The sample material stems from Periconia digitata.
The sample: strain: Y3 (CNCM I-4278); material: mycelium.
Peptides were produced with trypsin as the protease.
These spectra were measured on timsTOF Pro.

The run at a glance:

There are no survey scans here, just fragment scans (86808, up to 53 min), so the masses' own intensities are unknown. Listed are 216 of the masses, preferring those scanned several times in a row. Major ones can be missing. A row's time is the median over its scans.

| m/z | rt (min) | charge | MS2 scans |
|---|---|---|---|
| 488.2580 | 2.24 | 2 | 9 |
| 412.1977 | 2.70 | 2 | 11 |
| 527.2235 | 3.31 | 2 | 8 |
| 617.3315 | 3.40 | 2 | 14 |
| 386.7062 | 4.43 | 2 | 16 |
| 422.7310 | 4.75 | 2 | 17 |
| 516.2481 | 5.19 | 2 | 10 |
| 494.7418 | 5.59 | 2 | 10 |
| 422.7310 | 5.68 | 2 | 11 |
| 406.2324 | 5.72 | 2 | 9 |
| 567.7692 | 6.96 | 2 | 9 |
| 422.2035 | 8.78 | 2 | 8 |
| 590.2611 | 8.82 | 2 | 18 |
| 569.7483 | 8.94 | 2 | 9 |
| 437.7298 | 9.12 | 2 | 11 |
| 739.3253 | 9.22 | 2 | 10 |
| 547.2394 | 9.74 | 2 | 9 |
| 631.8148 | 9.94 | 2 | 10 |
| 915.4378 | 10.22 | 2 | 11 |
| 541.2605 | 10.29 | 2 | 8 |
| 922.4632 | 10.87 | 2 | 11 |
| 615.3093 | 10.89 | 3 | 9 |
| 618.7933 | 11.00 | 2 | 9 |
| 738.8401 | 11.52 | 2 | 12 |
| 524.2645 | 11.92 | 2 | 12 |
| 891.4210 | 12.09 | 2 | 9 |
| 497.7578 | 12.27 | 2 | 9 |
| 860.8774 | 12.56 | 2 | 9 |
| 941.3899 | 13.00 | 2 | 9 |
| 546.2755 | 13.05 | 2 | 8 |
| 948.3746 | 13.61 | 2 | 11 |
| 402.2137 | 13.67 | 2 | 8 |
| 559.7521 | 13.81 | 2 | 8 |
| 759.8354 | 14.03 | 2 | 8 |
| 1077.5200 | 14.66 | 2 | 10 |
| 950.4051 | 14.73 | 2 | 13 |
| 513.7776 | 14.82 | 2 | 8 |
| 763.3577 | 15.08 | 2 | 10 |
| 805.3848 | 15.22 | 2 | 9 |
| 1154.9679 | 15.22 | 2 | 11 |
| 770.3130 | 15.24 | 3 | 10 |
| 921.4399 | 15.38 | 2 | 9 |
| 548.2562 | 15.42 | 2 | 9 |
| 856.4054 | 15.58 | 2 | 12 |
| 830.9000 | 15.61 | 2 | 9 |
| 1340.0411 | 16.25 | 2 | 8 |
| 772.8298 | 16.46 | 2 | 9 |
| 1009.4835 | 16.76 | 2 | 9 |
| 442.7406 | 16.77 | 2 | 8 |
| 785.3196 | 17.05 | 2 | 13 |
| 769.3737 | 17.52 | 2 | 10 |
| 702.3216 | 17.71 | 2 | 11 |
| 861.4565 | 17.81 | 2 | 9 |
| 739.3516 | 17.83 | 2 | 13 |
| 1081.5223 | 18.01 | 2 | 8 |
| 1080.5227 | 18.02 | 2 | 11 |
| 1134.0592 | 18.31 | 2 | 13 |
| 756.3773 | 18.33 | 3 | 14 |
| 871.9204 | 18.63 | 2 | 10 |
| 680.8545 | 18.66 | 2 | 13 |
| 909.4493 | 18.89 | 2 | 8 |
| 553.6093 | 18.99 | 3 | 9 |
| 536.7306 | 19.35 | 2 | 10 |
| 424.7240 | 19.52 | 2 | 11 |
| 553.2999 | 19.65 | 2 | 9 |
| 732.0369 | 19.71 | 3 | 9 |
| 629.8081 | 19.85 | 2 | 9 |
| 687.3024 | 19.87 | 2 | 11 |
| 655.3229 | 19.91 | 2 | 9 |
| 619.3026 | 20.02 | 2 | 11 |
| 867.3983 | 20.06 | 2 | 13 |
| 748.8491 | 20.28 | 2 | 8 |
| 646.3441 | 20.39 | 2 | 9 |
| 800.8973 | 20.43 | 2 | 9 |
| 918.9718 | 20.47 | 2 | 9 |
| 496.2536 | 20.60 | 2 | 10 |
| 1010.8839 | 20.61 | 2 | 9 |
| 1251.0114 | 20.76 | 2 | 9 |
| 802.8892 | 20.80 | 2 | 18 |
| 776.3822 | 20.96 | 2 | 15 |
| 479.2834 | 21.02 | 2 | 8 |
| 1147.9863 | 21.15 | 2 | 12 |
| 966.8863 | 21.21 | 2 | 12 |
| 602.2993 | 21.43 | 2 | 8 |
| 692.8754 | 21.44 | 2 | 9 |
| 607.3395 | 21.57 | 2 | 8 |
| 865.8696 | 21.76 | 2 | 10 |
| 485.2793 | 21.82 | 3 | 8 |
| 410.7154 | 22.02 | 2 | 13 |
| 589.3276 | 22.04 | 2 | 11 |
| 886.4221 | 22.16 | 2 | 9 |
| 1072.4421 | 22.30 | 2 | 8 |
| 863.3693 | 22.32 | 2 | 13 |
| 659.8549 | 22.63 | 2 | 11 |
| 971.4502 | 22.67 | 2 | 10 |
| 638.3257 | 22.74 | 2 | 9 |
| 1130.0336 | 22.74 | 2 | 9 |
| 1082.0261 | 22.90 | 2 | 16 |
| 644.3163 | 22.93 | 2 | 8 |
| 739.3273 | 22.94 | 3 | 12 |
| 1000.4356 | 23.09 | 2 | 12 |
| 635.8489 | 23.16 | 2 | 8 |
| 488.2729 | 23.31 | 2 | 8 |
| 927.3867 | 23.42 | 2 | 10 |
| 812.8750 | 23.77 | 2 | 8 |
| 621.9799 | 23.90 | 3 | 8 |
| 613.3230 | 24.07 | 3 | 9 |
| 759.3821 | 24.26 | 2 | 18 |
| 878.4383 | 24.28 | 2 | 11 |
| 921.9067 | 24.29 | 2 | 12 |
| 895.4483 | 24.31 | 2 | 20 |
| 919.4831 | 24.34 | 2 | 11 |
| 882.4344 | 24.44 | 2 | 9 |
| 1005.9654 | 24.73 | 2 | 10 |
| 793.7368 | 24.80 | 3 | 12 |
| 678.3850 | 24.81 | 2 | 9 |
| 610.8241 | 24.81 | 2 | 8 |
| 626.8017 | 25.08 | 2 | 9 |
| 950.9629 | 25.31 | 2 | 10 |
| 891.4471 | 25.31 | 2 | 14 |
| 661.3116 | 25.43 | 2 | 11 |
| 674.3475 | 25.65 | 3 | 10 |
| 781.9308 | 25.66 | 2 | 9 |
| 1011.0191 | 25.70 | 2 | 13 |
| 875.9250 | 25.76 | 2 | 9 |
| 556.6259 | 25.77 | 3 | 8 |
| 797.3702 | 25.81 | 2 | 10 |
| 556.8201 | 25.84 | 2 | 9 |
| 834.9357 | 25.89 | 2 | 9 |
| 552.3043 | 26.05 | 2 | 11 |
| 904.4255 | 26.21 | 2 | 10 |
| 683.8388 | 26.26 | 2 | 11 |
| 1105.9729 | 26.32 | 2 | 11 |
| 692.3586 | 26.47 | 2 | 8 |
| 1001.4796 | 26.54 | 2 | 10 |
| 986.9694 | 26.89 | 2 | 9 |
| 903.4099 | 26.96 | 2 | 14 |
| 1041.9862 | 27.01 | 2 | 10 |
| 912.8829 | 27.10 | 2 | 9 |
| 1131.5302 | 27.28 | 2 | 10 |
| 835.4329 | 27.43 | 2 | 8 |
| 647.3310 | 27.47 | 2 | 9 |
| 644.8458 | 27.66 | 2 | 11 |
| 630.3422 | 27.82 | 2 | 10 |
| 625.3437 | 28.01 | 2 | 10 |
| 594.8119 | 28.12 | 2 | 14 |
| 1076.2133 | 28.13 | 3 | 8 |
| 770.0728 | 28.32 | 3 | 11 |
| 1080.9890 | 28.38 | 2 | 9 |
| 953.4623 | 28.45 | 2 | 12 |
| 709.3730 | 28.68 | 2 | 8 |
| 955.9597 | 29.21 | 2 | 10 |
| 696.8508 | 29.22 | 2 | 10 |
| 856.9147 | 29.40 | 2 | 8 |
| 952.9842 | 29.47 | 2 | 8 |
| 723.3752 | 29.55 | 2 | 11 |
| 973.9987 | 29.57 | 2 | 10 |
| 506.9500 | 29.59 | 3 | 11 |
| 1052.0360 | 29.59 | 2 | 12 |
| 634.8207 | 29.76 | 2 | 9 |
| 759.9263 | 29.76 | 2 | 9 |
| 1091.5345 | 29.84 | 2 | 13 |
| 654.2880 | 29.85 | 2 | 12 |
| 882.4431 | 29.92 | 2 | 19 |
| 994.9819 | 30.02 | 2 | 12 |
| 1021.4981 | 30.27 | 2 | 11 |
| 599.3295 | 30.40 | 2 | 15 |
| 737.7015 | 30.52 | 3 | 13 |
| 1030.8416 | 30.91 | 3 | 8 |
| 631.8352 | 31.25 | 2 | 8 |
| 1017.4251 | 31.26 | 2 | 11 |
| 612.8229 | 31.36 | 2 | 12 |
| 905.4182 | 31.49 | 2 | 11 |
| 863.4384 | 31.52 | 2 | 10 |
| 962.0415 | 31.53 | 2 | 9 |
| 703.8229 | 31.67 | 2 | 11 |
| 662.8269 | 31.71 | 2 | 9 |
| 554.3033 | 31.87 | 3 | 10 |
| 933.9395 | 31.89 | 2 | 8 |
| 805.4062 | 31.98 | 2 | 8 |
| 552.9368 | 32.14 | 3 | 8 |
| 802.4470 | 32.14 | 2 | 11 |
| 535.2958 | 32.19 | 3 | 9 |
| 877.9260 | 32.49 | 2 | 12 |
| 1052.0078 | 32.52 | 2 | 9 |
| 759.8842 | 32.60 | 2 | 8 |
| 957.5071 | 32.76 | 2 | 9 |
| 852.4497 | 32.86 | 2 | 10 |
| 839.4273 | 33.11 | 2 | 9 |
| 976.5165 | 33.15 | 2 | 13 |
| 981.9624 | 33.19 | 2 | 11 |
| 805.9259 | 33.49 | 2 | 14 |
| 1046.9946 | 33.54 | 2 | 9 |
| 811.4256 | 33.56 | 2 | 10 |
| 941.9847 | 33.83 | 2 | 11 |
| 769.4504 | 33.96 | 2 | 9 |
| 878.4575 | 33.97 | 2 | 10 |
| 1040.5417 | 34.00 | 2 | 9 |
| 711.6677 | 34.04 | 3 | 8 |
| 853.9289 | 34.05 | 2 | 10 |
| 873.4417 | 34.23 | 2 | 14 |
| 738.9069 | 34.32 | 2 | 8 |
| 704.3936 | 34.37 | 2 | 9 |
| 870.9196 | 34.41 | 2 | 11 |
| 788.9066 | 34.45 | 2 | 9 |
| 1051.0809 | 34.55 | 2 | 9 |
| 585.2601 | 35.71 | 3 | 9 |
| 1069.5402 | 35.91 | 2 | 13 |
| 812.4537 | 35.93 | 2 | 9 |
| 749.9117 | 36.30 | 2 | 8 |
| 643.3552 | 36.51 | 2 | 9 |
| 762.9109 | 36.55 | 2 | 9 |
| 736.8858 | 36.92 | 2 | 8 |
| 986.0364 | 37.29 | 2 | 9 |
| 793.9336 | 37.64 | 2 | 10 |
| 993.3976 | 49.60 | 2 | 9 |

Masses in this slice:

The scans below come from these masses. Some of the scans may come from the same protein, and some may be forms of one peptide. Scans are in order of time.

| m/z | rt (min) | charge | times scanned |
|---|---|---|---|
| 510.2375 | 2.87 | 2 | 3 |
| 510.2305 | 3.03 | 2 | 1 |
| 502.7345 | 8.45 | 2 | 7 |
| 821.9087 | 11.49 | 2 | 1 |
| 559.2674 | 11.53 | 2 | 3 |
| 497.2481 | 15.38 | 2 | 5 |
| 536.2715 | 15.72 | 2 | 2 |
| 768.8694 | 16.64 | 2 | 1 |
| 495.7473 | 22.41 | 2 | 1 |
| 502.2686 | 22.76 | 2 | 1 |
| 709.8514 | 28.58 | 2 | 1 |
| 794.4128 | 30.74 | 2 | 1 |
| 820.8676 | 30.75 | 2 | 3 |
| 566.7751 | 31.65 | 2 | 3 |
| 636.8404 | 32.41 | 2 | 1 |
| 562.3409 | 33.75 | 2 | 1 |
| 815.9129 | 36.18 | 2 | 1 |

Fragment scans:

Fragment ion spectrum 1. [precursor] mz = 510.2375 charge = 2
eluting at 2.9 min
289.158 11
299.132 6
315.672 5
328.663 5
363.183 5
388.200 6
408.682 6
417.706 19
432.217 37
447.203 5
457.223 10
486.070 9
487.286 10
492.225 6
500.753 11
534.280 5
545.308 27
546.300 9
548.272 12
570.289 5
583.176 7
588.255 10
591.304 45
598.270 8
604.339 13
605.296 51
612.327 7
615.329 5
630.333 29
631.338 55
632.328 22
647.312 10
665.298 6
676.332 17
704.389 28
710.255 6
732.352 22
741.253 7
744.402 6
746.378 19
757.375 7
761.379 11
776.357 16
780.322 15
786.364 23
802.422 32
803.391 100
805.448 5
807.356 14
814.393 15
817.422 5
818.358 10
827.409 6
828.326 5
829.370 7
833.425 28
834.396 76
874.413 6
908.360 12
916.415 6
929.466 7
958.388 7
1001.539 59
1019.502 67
Matches:
1) SEGNSIDAAR (confidence 0.99)
Protein: Uncharacterized protein (PDIGIT_LOCUS9359, A0A9W4UHV2)
Annotated peaks: 803.39 -> y8; 432.22 -> y4; 545.31 -> y5; 786.36 -> y8-17; 632.33 -> y6; 746.38 -> y7; 588.26 -> b6; 828.33 -> b9-17

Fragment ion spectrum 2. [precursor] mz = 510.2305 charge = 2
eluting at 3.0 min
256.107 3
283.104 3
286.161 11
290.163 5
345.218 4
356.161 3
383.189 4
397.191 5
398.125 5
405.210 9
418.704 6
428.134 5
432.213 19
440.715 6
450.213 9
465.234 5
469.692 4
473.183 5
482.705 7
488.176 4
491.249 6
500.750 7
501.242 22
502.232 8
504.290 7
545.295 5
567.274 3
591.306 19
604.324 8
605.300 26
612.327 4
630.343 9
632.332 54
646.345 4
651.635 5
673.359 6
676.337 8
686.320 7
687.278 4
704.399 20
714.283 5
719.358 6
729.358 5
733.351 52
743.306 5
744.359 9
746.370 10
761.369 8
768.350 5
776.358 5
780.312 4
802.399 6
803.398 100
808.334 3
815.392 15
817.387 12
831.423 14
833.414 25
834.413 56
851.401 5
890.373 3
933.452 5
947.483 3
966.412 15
Same precursor as scan 1 and at about the same time. Shared peaks include that scan's y4, y5, y6, y7 and y8.
Matches:
1) SEGNSIDAAR (confidence 0.90)
Protein: Uncharacterized protein (PDIGIT_LOCUS9359, A0A9W4UHV2)
Annotated peaks: 803.40 -> y8; 632.33 -> y6; 501.24 -> parent-18^2; 432.21 -> y4; 746.37 -> y7; 545.30 -> y5; 729.36 -> y7-17

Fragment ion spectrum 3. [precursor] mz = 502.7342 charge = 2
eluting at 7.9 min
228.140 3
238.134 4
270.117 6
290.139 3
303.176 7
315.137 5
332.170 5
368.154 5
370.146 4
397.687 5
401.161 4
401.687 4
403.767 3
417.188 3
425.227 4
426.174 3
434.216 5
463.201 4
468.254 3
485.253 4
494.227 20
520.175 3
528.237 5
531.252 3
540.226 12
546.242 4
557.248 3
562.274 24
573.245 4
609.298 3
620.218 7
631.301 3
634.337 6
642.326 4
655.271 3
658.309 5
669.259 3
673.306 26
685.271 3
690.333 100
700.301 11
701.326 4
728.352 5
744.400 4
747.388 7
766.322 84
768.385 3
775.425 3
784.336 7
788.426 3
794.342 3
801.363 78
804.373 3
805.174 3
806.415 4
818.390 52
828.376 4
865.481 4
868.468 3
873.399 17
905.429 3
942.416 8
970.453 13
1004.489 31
Matches:
1) WQQQMQR (confidence 0.95)
Protein: Uncharacterized protein (PDIGIT_LOCUS9359, A0A9W4UHV2)
Annotated peaks: 690.33 -> y5; 801.36 -> y6-17; 818.39 -> y6; 673.31 -> y5-17; 562.27 -> y4; 494.23 -> parent-17^2; 303.18 -> y2; 434.22 -> y3; 426.17 -> b3-17; 685.27 -> b5-17; 417.19 -> y3-17

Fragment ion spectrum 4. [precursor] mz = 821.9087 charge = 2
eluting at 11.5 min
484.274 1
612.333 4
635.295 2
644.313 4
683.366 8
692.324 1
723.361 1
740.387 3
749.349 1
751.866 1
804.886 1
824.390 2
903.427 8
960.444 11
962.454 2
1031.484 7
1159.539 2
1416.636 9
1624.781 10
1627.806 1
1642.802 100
Matches:
1) LLEQQAGPGGGGSQSTR (confidence 0.99)
Protein: Structural maintenance of chromosomes protein (PDIGIT_LOCUS3141, A0A9W4U6C5)
Annotated peaks: 1642.80 -> parent; 960.44 -> y11; 1416.64 -> y15; 903.43 -> y10; 683.37 -> b6; 1031.48 -> y12; 612.33 -> b5; 644.31 -> y14^2; 740.39 -> b7; 1159.54 -> y13; 635.30 -> y14-18^2; 749.35 -> y8; 723.36 -> b7-17; 484.27 -> b4; 692.32 -> y7

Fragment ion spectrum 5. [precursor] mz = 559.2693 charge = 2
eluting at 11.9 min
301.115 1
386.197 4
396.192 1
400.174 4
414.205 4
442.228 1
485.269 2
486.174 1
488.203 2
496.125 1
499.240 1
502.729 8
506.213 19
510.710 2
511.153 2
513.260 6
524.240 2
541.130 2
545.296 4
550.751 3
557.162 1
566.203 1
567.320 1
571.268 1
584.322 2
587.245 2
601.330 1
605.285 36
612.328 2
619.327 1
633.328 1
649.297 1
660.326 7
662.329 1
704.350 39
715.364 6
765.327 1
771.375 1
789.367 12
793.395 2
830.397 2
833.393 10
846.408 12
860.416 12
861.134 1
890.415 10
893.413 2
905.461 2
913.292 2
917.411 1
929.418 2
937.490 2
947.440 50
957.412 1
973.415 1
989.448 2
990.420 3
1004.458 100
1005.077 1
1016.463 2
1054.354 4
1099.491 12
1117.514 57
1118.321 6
Matches:
1) IGGGEVVSEDR (confidence 0.99)
Protein: DUF1774-domain-containing protein (PDIGIT_LOCUS10780, A0A9W4UK48)
Annotated peaks: 1004.46 -> y10; 947.44 -> y9; 704.35 -> y6; 605.29 -> y5; 506.21 -> y4; 890.42 -> y8; 833.39 -> y7; 502.73 -> y10^2; 513.26 -> b6; 550.75 -> parent-17^2; 485.27 -> a6; 929.42 -> y9-18; 612.33 -> b7; 488.20 -> y4-18; 396.19 -> b5-18

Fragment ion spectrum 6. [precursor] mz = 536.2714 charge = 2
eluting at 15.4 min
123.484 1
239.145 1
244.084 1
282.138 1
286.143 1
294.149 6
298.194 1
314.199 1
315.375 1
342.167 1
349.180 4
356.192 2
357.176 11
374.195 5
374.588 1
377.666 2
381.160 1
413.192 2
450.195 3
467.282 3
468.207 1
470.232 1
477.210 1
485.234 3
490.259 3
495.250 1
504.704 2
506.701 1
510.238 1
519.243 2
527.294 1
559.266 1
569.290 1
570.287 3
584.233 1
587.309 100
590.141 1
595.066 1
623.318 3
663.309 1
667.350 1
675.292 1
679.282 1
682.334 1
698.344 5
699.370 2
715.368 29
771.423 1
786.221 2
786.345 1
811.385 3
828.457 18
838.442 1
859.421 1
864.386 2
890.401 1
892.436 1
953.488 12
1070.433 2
Matches:
1) ENLQPSLDR (confidence 0.99)
Protein: Structural maintenance of chromosomes protein (PDIGIT_LOCUS3141, A0A9W4U6C5)
Annotated peaks: 587.31 -> y5; 715.37 -> y6; 828.46 -> y7; 357.18 -> b3; 698.34 -> y6-17; 349.18 -> y6-18^2; 485.23 -> b4; 490.26 -> y4; 570.29 -> y5-17; 356.19 -> int. NLQ; 468.21 -> b4-17

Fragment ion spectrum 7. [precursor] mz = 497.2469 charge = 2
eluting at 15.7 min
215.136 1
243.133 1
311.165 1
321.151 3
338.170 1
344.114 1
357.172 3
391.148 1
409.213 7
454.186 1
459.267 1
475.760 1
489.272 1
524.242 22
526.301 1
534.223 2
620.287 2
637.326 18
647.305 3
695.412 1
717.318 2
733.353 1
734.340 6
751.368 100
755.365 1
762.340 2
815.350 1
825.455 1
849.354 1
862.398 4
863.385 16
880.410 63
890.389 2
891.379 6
Matches:
1) IENIDAYR (confidence 0.99)
Protein: Structural maintenance of chromosomes protein (PDIGIT_LOCUS3141, A0A9W4U6C5)
Annotated peaks: 751.37 -> y6; 880.41 -> y7; 524.24 -> y4; 637.33 -> y5; 863.39 -> y7-17; 409.21 -> y3; 734.34 -> y6-17; 862.40 -> y7-18; 357.17 -> b3; 321.15 -> y2-17; 215.14 -> a2; 733.35 -> y6-18; 243.13 -> b2

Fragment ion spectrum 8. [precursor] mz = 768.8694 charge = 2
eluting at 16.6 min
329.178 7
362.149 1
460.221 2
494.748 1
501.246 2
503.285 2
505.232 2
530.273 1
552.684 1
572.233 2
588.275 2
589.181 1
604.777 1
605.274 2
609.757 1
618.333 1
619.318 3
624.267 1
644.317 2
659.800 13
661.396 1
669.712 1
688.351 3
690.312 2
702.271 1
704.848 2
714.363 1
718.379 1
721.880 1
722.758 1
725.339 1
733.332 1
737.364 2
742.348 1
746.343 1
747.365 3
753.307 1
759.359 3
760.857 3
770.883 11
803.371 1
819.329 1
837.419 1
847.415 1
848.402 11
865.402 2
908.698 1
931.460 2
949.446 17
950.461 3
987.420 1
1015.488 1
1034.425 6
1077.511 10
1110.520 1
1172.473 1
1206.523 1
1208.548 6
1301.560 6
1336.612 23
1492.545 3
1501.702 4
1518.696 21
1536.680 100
Matches:
1) SIQMQTTEDTAGVR (confidence 0.99)
Protein: Structural maintenance of chromosomes protein (PDIGIT_LOCUS3141, A0A9W4U6C5)
Annotated peaks: 1336.61 -> y12; 949.45 -> y9; 659.80 -> y12-18^2; 848.40 -> y8; 1077.51 -> y10; 329.18 -> b3; 1208.55 -> y11; 1034.43 -> b9; 747.37 -> y7; 501.25 -> int. IQMQ; 588.28 -> b5; 460.22 -> b4; 503.29 -> y5; 1206.52 -> b11; 604.78 -> y11^2; 725.34 -> y13^2

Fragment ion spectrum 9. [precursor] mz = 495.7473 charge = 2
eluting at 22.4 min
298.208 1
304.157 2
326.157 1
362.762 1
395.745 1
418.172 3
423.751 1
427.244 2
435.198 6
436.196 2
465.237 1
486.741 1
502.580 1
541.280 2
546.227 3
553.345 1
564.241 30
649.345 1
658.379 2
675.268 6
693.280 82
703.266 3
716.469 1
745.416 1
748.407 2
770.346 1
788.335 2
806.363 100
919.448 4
Matches:
1) ALLEEMER (confidence 0.99)
Protein: Structural maintenance of chromosomes protein (PDIGIT_LOCUS3141, A0A9W4U6C5)
Annotated peaks: 806.36 -> y6; 693.28 -> y5; 564.24 -> y4; 435.20 -> y3; 675.27 -> y5-18; 919.45 -> y7; 546.23 -> y4-18; 418.17 -> y3-17; 304.16 -> y2; 427.24 -> b4; 486.74 -> parent-18^2; 298.21 -> b3

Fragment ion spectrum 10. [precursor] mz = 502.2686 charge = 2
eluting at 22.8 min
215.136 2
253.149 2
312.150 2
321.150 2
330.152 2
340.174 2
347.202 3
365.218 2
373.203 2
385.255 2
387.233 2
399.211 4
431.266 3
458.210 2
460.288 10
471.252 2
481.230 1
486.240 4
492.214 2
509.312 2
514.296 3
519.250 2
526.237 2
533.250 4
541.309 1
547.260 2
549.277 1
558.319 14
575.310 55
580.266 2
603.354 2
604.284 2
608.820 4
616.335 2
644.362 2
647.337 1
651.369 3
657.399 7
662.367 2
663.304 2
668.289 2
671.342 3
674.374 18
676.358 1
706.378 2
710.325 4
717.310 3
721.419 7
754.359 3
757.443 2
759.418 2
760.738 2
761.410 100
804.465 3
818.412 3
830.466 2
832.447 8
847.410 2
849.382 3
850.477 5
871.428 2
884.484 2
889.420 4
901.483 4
Matches:
1) EISVDLATR (confidence 0.99)
Protein: Structural maintenance of chromosomes protein (PDIGIT_LOCUS3141, A0A9W4U6C5)
Annotated peaks: 761.41 -> y7; 575.31 -> y5; 674.37 -> y6; 460.29 -> y4; 347.20 -> y3; 215.14 -> a2; 312.15 -> b3-18

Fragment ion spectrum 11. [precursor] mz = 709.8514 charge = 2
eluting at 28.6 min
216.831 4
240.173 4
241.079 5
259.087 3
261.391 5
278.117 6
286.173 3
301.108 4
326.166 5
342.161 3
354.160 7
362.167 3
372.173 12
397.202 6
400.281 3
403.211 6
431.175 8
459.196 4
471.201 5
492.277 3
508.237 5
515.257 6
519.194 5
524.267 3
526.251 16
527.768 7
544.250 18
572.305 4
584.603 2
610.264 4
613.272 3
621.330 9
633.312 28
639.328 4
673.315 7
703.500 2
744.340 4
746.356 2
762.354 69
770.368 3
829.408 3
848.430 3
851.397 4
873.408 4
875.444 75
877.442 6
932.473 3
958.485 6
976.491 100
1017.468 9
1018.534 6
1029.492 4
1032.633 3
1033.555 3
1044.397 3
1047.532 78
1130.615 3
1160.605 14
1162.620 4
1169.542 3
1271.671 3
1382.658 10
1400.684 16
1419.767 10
Matches:
1) EEIATLETDIER (confidence 0.99)
Protein: Structural maintenance of chromosomes protein (PDIGIT_LOCUS3141, A0A9W4U6C5)
Annotated peaks: 976.49 -> y8; 1047.53 -> y9; 875.44 -> y7; 762.35 -> y6; 633.31 -> y5; 544.25 -> b5; 526.25 -> b5-18; 1160.61 -> y10; 372.17 -> b3; 354.16 -> b3-18; 515.26 -> y9-18^2; 958.49 -> y8-18; 241.08 -> b2-18; 639.33 -> b6-18; 572.31 -> y10-17^2; 744.34 -> y6-18; 259.09 -> b2; 286.17 -> int. IAT; 524.27 -> y9^2

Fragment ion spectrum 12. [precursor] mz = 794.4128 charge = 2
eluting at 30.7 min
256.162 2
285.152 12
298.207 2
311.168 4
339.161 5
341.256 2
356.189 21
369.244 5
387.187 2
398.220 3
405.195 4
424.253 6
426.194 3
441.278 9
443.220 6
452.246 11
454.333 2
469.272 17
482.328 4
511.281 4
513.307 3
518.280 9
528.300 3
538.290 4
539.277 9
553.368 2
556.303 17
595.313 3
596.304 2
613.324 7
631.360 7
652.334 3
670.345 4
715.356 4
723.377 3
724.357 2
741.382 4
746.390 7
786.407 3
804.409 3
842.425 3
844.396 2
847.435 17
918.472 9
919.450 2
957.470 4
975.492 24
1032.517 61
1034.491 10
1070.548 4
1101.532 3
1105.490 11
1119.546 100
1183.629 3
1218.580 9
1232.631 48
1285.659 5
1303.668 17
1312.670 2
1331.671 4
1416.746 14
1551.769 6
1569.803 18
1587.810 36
Matches:
1) GNLALSGGATDILEEK (confidence 0.99)
Protein: Uncharacterized protein (PDIGIT_LOCUS9359, A0A9W4UHV2)
Annotated peaks: 1119.55 -> y11; 1032.52 -> y10; 1232.63 -> y12; 1587.81 -> parent; 975.49 -> y9; 356.19 -> b4; 556.30 -> b6; 847.44 -> y7; 1303.67 -> y13; 469.27 -> b5; 1416.75 -> y14; 285.15 -> b3; 452.25 -> b5-17; 518.28 -> y4; 918.47 -> y8; 539.28 -> b6-17; 441.28 -> a5; 746.39 -> y6; 613.32 -> b7; 631.36 -> y5; 339.16 -> b4-17; 1285.66 -> y13-18; 538.29 -> b6-18; 670.35 -> b8; 957.47 -> b11; 405.20 -> y3; 1070.55 -> b12; 741.38 -> b9; 1101.53 -> y11-18; 652.33 -> y13^2; 723.38 -> b9-18; 595.31 -> b7-18; 842.43 -> b10; 1183.63 -> b13; 1312.67 -> b14; 596.30 -> b7-17; 724.36 -> b9-17; 387.19 -> y3-18

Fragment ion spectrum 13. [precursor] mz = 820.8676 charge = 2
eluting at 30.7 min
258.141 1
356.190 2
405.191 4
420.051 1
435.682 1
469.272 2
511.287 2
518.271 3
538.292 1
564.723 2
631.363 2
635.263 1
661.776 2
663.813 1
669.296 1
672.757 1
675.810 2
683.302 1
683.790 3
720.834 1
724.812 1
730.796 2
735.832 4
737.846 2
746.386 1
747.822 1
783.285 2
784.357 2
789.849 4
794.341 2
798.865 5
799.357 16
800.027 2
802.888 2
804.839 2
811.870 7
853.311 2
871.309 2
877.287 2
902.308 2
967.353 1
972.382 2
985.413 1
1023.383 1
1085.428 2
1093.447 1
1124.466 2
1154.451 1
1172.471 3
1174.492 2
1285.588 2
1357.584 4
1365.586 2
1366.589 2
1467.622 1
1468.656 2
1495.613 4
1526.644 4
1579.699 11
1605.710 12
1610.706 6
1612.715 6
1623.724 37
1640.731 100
Matches:
1) GNLALSGGATDILEEK plus an iron(III) ion in place of three protons (+52.911 Da), site not determined (confidence 0.40)
Protein: Uncharacterized protein (PDIGIT_LOCUS9359, A0A9W4UHV2), if the peptide is right
Annotated peaks: 1640.73 -> parent; 811.87 -> parent-18^2; 405.19 -> y3; 1172.47 -> y11; 1085.43 -> y10; 631.36 -> y5; 356.19 -> b4; 1366.59 -> b14 M+1; 1365.59 -> b14; 469.27 -> b5; 258.14 -> y2-18; 538.29 -> b6-18; 1154.45 -> y11-18

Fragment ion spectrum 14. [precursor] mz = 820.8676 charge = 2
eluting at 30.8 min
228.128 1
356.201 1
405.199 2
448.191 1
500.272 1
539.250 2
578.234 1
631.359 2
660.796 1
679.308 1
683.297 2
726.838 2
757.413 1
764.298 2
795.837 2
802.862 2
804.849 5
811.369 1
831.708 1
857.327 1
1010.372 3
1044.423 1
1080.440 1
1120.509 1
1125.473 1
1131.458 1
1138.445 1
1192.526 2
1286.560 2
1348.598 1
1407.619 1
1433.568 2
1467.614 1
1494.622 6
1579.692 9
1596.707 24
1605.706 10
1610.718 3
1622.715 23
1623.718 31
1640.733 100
Matches:
1) GNLALSGGATDILEEK and an iron(III) ion in place of three protons (+52.911 Da), position not fixed by the fragments (confidence 0.30)
Protein: Uncharacterized protein (PDIGIT_LOCUS9359, A0A9W4UHV2), if the peptide is right
Annotated peaks: 1640.73 -> parent; 1494.62 -> b15; 1010.37 -> b11; 631.36 -> y5; 726.84 -> y14-17^2; 405.20 -> y3; 500.27 -> y4-18; 578.23 -> y11-17^2

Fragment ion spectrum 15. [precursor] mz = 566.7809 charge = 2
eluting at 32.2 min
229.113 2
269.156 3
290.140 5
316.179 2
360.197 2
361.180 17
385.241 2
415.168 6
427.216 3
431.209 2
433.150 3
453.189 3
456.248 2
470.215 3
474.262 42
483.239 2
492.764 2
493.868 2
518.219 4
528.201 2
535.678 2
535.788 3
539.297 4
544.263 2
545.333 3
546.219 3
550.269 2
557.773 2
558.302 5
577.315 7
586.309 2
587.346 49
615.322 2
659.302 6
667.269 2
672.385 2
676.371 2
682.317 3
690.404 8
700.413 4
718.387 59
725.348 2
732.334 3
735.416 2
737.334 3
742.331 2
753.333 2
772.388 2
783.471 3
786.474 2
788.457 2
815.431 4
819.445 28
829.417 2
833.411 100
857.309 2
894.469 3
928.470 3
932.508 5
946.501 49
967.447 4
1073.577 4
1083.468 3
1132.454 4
Matches:
1) GELDMLIADR (confidence 0.99)
Protein: Structural maintenance of chromosomes protein (PDIGIT_LOCUS3141, A0A9W4U6C5)
Annotated peaks: 833.41 -> y7; 718.39 -> y6; 946.50 -> y8; 587.35 -> y5; 474.26 -> y4; 361.18 -> y3; 659.30 -> b6; 290.14 -> y2; 546.22 -> b5; 456.25 -> y4-18; 557.77 -> parent-18^2; 772.39 -> b7

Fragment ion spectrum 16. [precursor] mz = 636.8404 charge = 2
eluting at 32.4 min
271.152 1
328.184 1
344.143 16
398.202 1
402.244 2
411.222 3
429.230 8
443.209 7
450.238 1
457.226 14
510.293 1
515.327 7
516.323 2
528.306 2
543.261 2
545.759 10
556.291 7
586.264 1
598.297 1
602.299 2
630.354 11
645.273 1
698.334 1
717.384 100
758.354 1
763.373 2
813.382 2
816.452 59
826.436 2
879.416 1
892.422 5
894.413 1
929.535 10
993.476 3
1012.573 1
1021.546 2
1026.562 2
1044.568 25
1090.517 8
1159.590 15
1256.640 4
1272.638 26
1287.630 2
Matches:
1) IDDLVSDINLR (confidence 0.99)
Protein: Structural maintenance of chromosomes protein (PDIGIT_LOCUS3141, A0A9W4U6C5)
Annotated peaks: 717.38 -> y6; 816.45 -> y7; 1044.57 -> y9; 344.14 -> b3; 1159.59 -> y10; 457.23 -> b4; 630.35 -> y5; 929.54 -> y8; 429.23 -> a4; 556.29 -> b5; 443.21 -> int. DDLV; 515.33 -> y4; 402.24 -> y3; 328.18 -> int. DLV; 758.35 -> b7

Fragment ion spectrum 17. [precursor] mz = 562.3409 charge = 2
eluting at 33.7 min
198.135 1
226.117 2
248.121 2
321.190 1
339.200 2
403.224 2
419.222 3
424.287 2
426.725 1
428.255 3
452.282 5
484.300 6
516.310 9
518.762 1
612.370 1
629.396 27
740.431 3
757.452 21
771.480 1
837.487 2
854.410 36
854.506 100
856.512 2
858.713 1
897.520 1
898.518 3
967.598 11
Matches: unassigned

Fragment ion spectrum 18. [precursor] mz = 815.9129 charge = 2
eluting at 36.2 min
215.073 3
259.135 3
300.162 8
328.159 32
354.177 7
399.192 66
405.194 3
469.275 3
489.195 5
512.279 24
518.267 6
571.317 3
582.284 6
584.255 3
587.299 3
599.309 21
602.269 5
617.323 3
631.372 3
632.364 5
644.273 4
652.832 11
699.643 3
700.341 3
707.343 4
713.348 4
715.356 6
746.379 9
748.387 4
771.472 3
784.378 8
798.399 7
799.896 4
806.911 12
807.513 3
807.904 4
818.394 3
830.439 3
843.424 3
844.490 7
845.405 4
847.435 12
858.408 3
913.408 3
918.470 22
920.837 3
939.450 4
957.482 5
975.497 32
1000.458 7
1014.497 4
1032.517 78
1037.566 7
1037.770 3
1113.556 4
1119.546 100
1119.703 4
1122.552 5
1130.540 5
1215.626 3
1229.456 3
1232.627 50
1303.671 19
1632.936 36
Compared with scan 12, this peptide measures about 43.00 Da heavier. The peaks in common include that scan's y6, y7, y8, y9, y10, y11, y12 and y13. Moved by the same mass: that scan's b3 to 328.16, b4 to 399.19, b5 to 512.28, b6 to 599.31, b8 to 713.35.
Matches:
1) (carb)-GNLALSGGATDILEEK (confidence 0.90)
Protein: Uncharacterized protein (PDIGIT_LOCUS9359, A0A9W4UHV2)
Annotated peaks: 1119.55 -> y11; 1032.52 -> y10; 399.19 -> b4; 1232.63 -> y12; 975.50 -> y9; 328.16 -> b3; 512.28 -> b5; 918.47 -> y8; 599.31 -> b6; 1303.67 -> y13; 806.91 -> parent-18^2; 847.44 -> y7; 746.38 -> y6; 300.16 -> a3; 784.38 -> b9; 1000.46 -> b11; 582.28 -> b6-17; 957.48 -> y9-18; 1014.50 -> y10-18; 1113.56 -> b12; 713.35 -> b8; 405.19 -> y3; 571.32 -> a6; 215.07 -> b2; 631.37 -> y5; 1215.63 -> y12-17

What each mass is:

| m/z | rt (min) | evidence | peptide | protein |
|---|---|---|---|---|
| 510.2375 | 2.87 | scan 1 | SEGNSIDAAR | Uncharacterized protein (A0A9W4UHV2) |
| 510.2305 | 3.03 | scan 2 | SEGNSIDAAR | Uncharacterized protein (A0A9W4UHV2) |
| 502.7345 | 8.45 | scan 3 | WQQQMQR | Uncharacterized protein (A0A9W4UHV2) |
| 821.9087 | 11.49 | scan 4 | LLEQQAGPGGGGSQSTR | Structural maintenance of chromosomes protein (A0A9W4U6C5) |
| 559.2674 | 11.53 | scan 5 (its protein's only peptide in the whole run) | IGGGEVVSEDR | DUF1774-domain-containing protein (A0A9W4UK48) (rests on one peptide) |
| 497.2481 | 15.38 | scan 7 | IENIDAYR | Structural maintenance of chromosomes protein (A0A9W4U6C5) |
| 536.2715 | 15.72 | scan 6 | ENLQPSLDR | Structural maintenance of chromosomes protein (A0A9W4U6C5) |
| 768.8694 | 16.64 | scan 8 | SIQMQTTEDTAGVR | Structural maintenance of chromosomes protein (A0A9W4U6C5) |
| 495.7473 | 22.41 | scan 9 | ALLEEMER | Structural maintenance of chromosomes protein (A0A9W4U6C5) |
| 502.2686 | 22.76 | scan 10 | EISVDLATR | Structural maintenance of chromosomes protein (A0A9W4U6C5) |
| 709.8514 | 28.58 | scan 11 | EEIATLETDIER | Structural maintenance of chromosomes protein (A0A9W4U6C5) |
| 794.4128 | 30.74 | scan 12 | GNLALSGGATDILEEK | Uncharacterized protein (A0A9W4UHV2) |
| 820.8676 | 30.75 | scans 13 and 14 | GNLALSGGATDILEEK with an iron(III) ion in place of three protons (+52.911 Da); the site is not settled (only a guess) | Uncharacterized protein (A0A9W4UHV2), if the peptide is right |
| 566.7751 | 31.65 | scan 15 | GELDMLIADR | Structural maintenance of chromosomes protein (A0A9W4U6C5) |
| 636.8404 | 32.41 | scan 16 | IDDLVSDINLR | Structural maintenance of chromosomes protein (A0A9W4U6C5) |
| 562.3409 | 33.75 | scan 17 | unknown | - |
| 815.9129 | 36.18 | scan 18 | (carb)-GNLALSGGATDILEEK | Uncharacterized protein (A0A9W4UHV2) |

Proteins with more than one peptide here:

- Scans 1, 2, 3, 12 and 18: 3 peptides of Uncharacterized protein (PDIGIT_LOCUS9359, A0A9W4UHV2). These scans cover residues 29-38 and 41-63 of its 66 residues. Scans 13 and 14 may belong here too.
- Scans 4, 6, 7, 8, 9, 10, 11, 15 and 16: 9 peptides of Structural maintenance of chromosomes protein (PDIGIT_LOCUS3141, A0A9W4U6C5). These scans cover residues 191-201, 241-248, 281-290, 403-411, 413-438, 743-750 and 826-851 of its 1221 residues.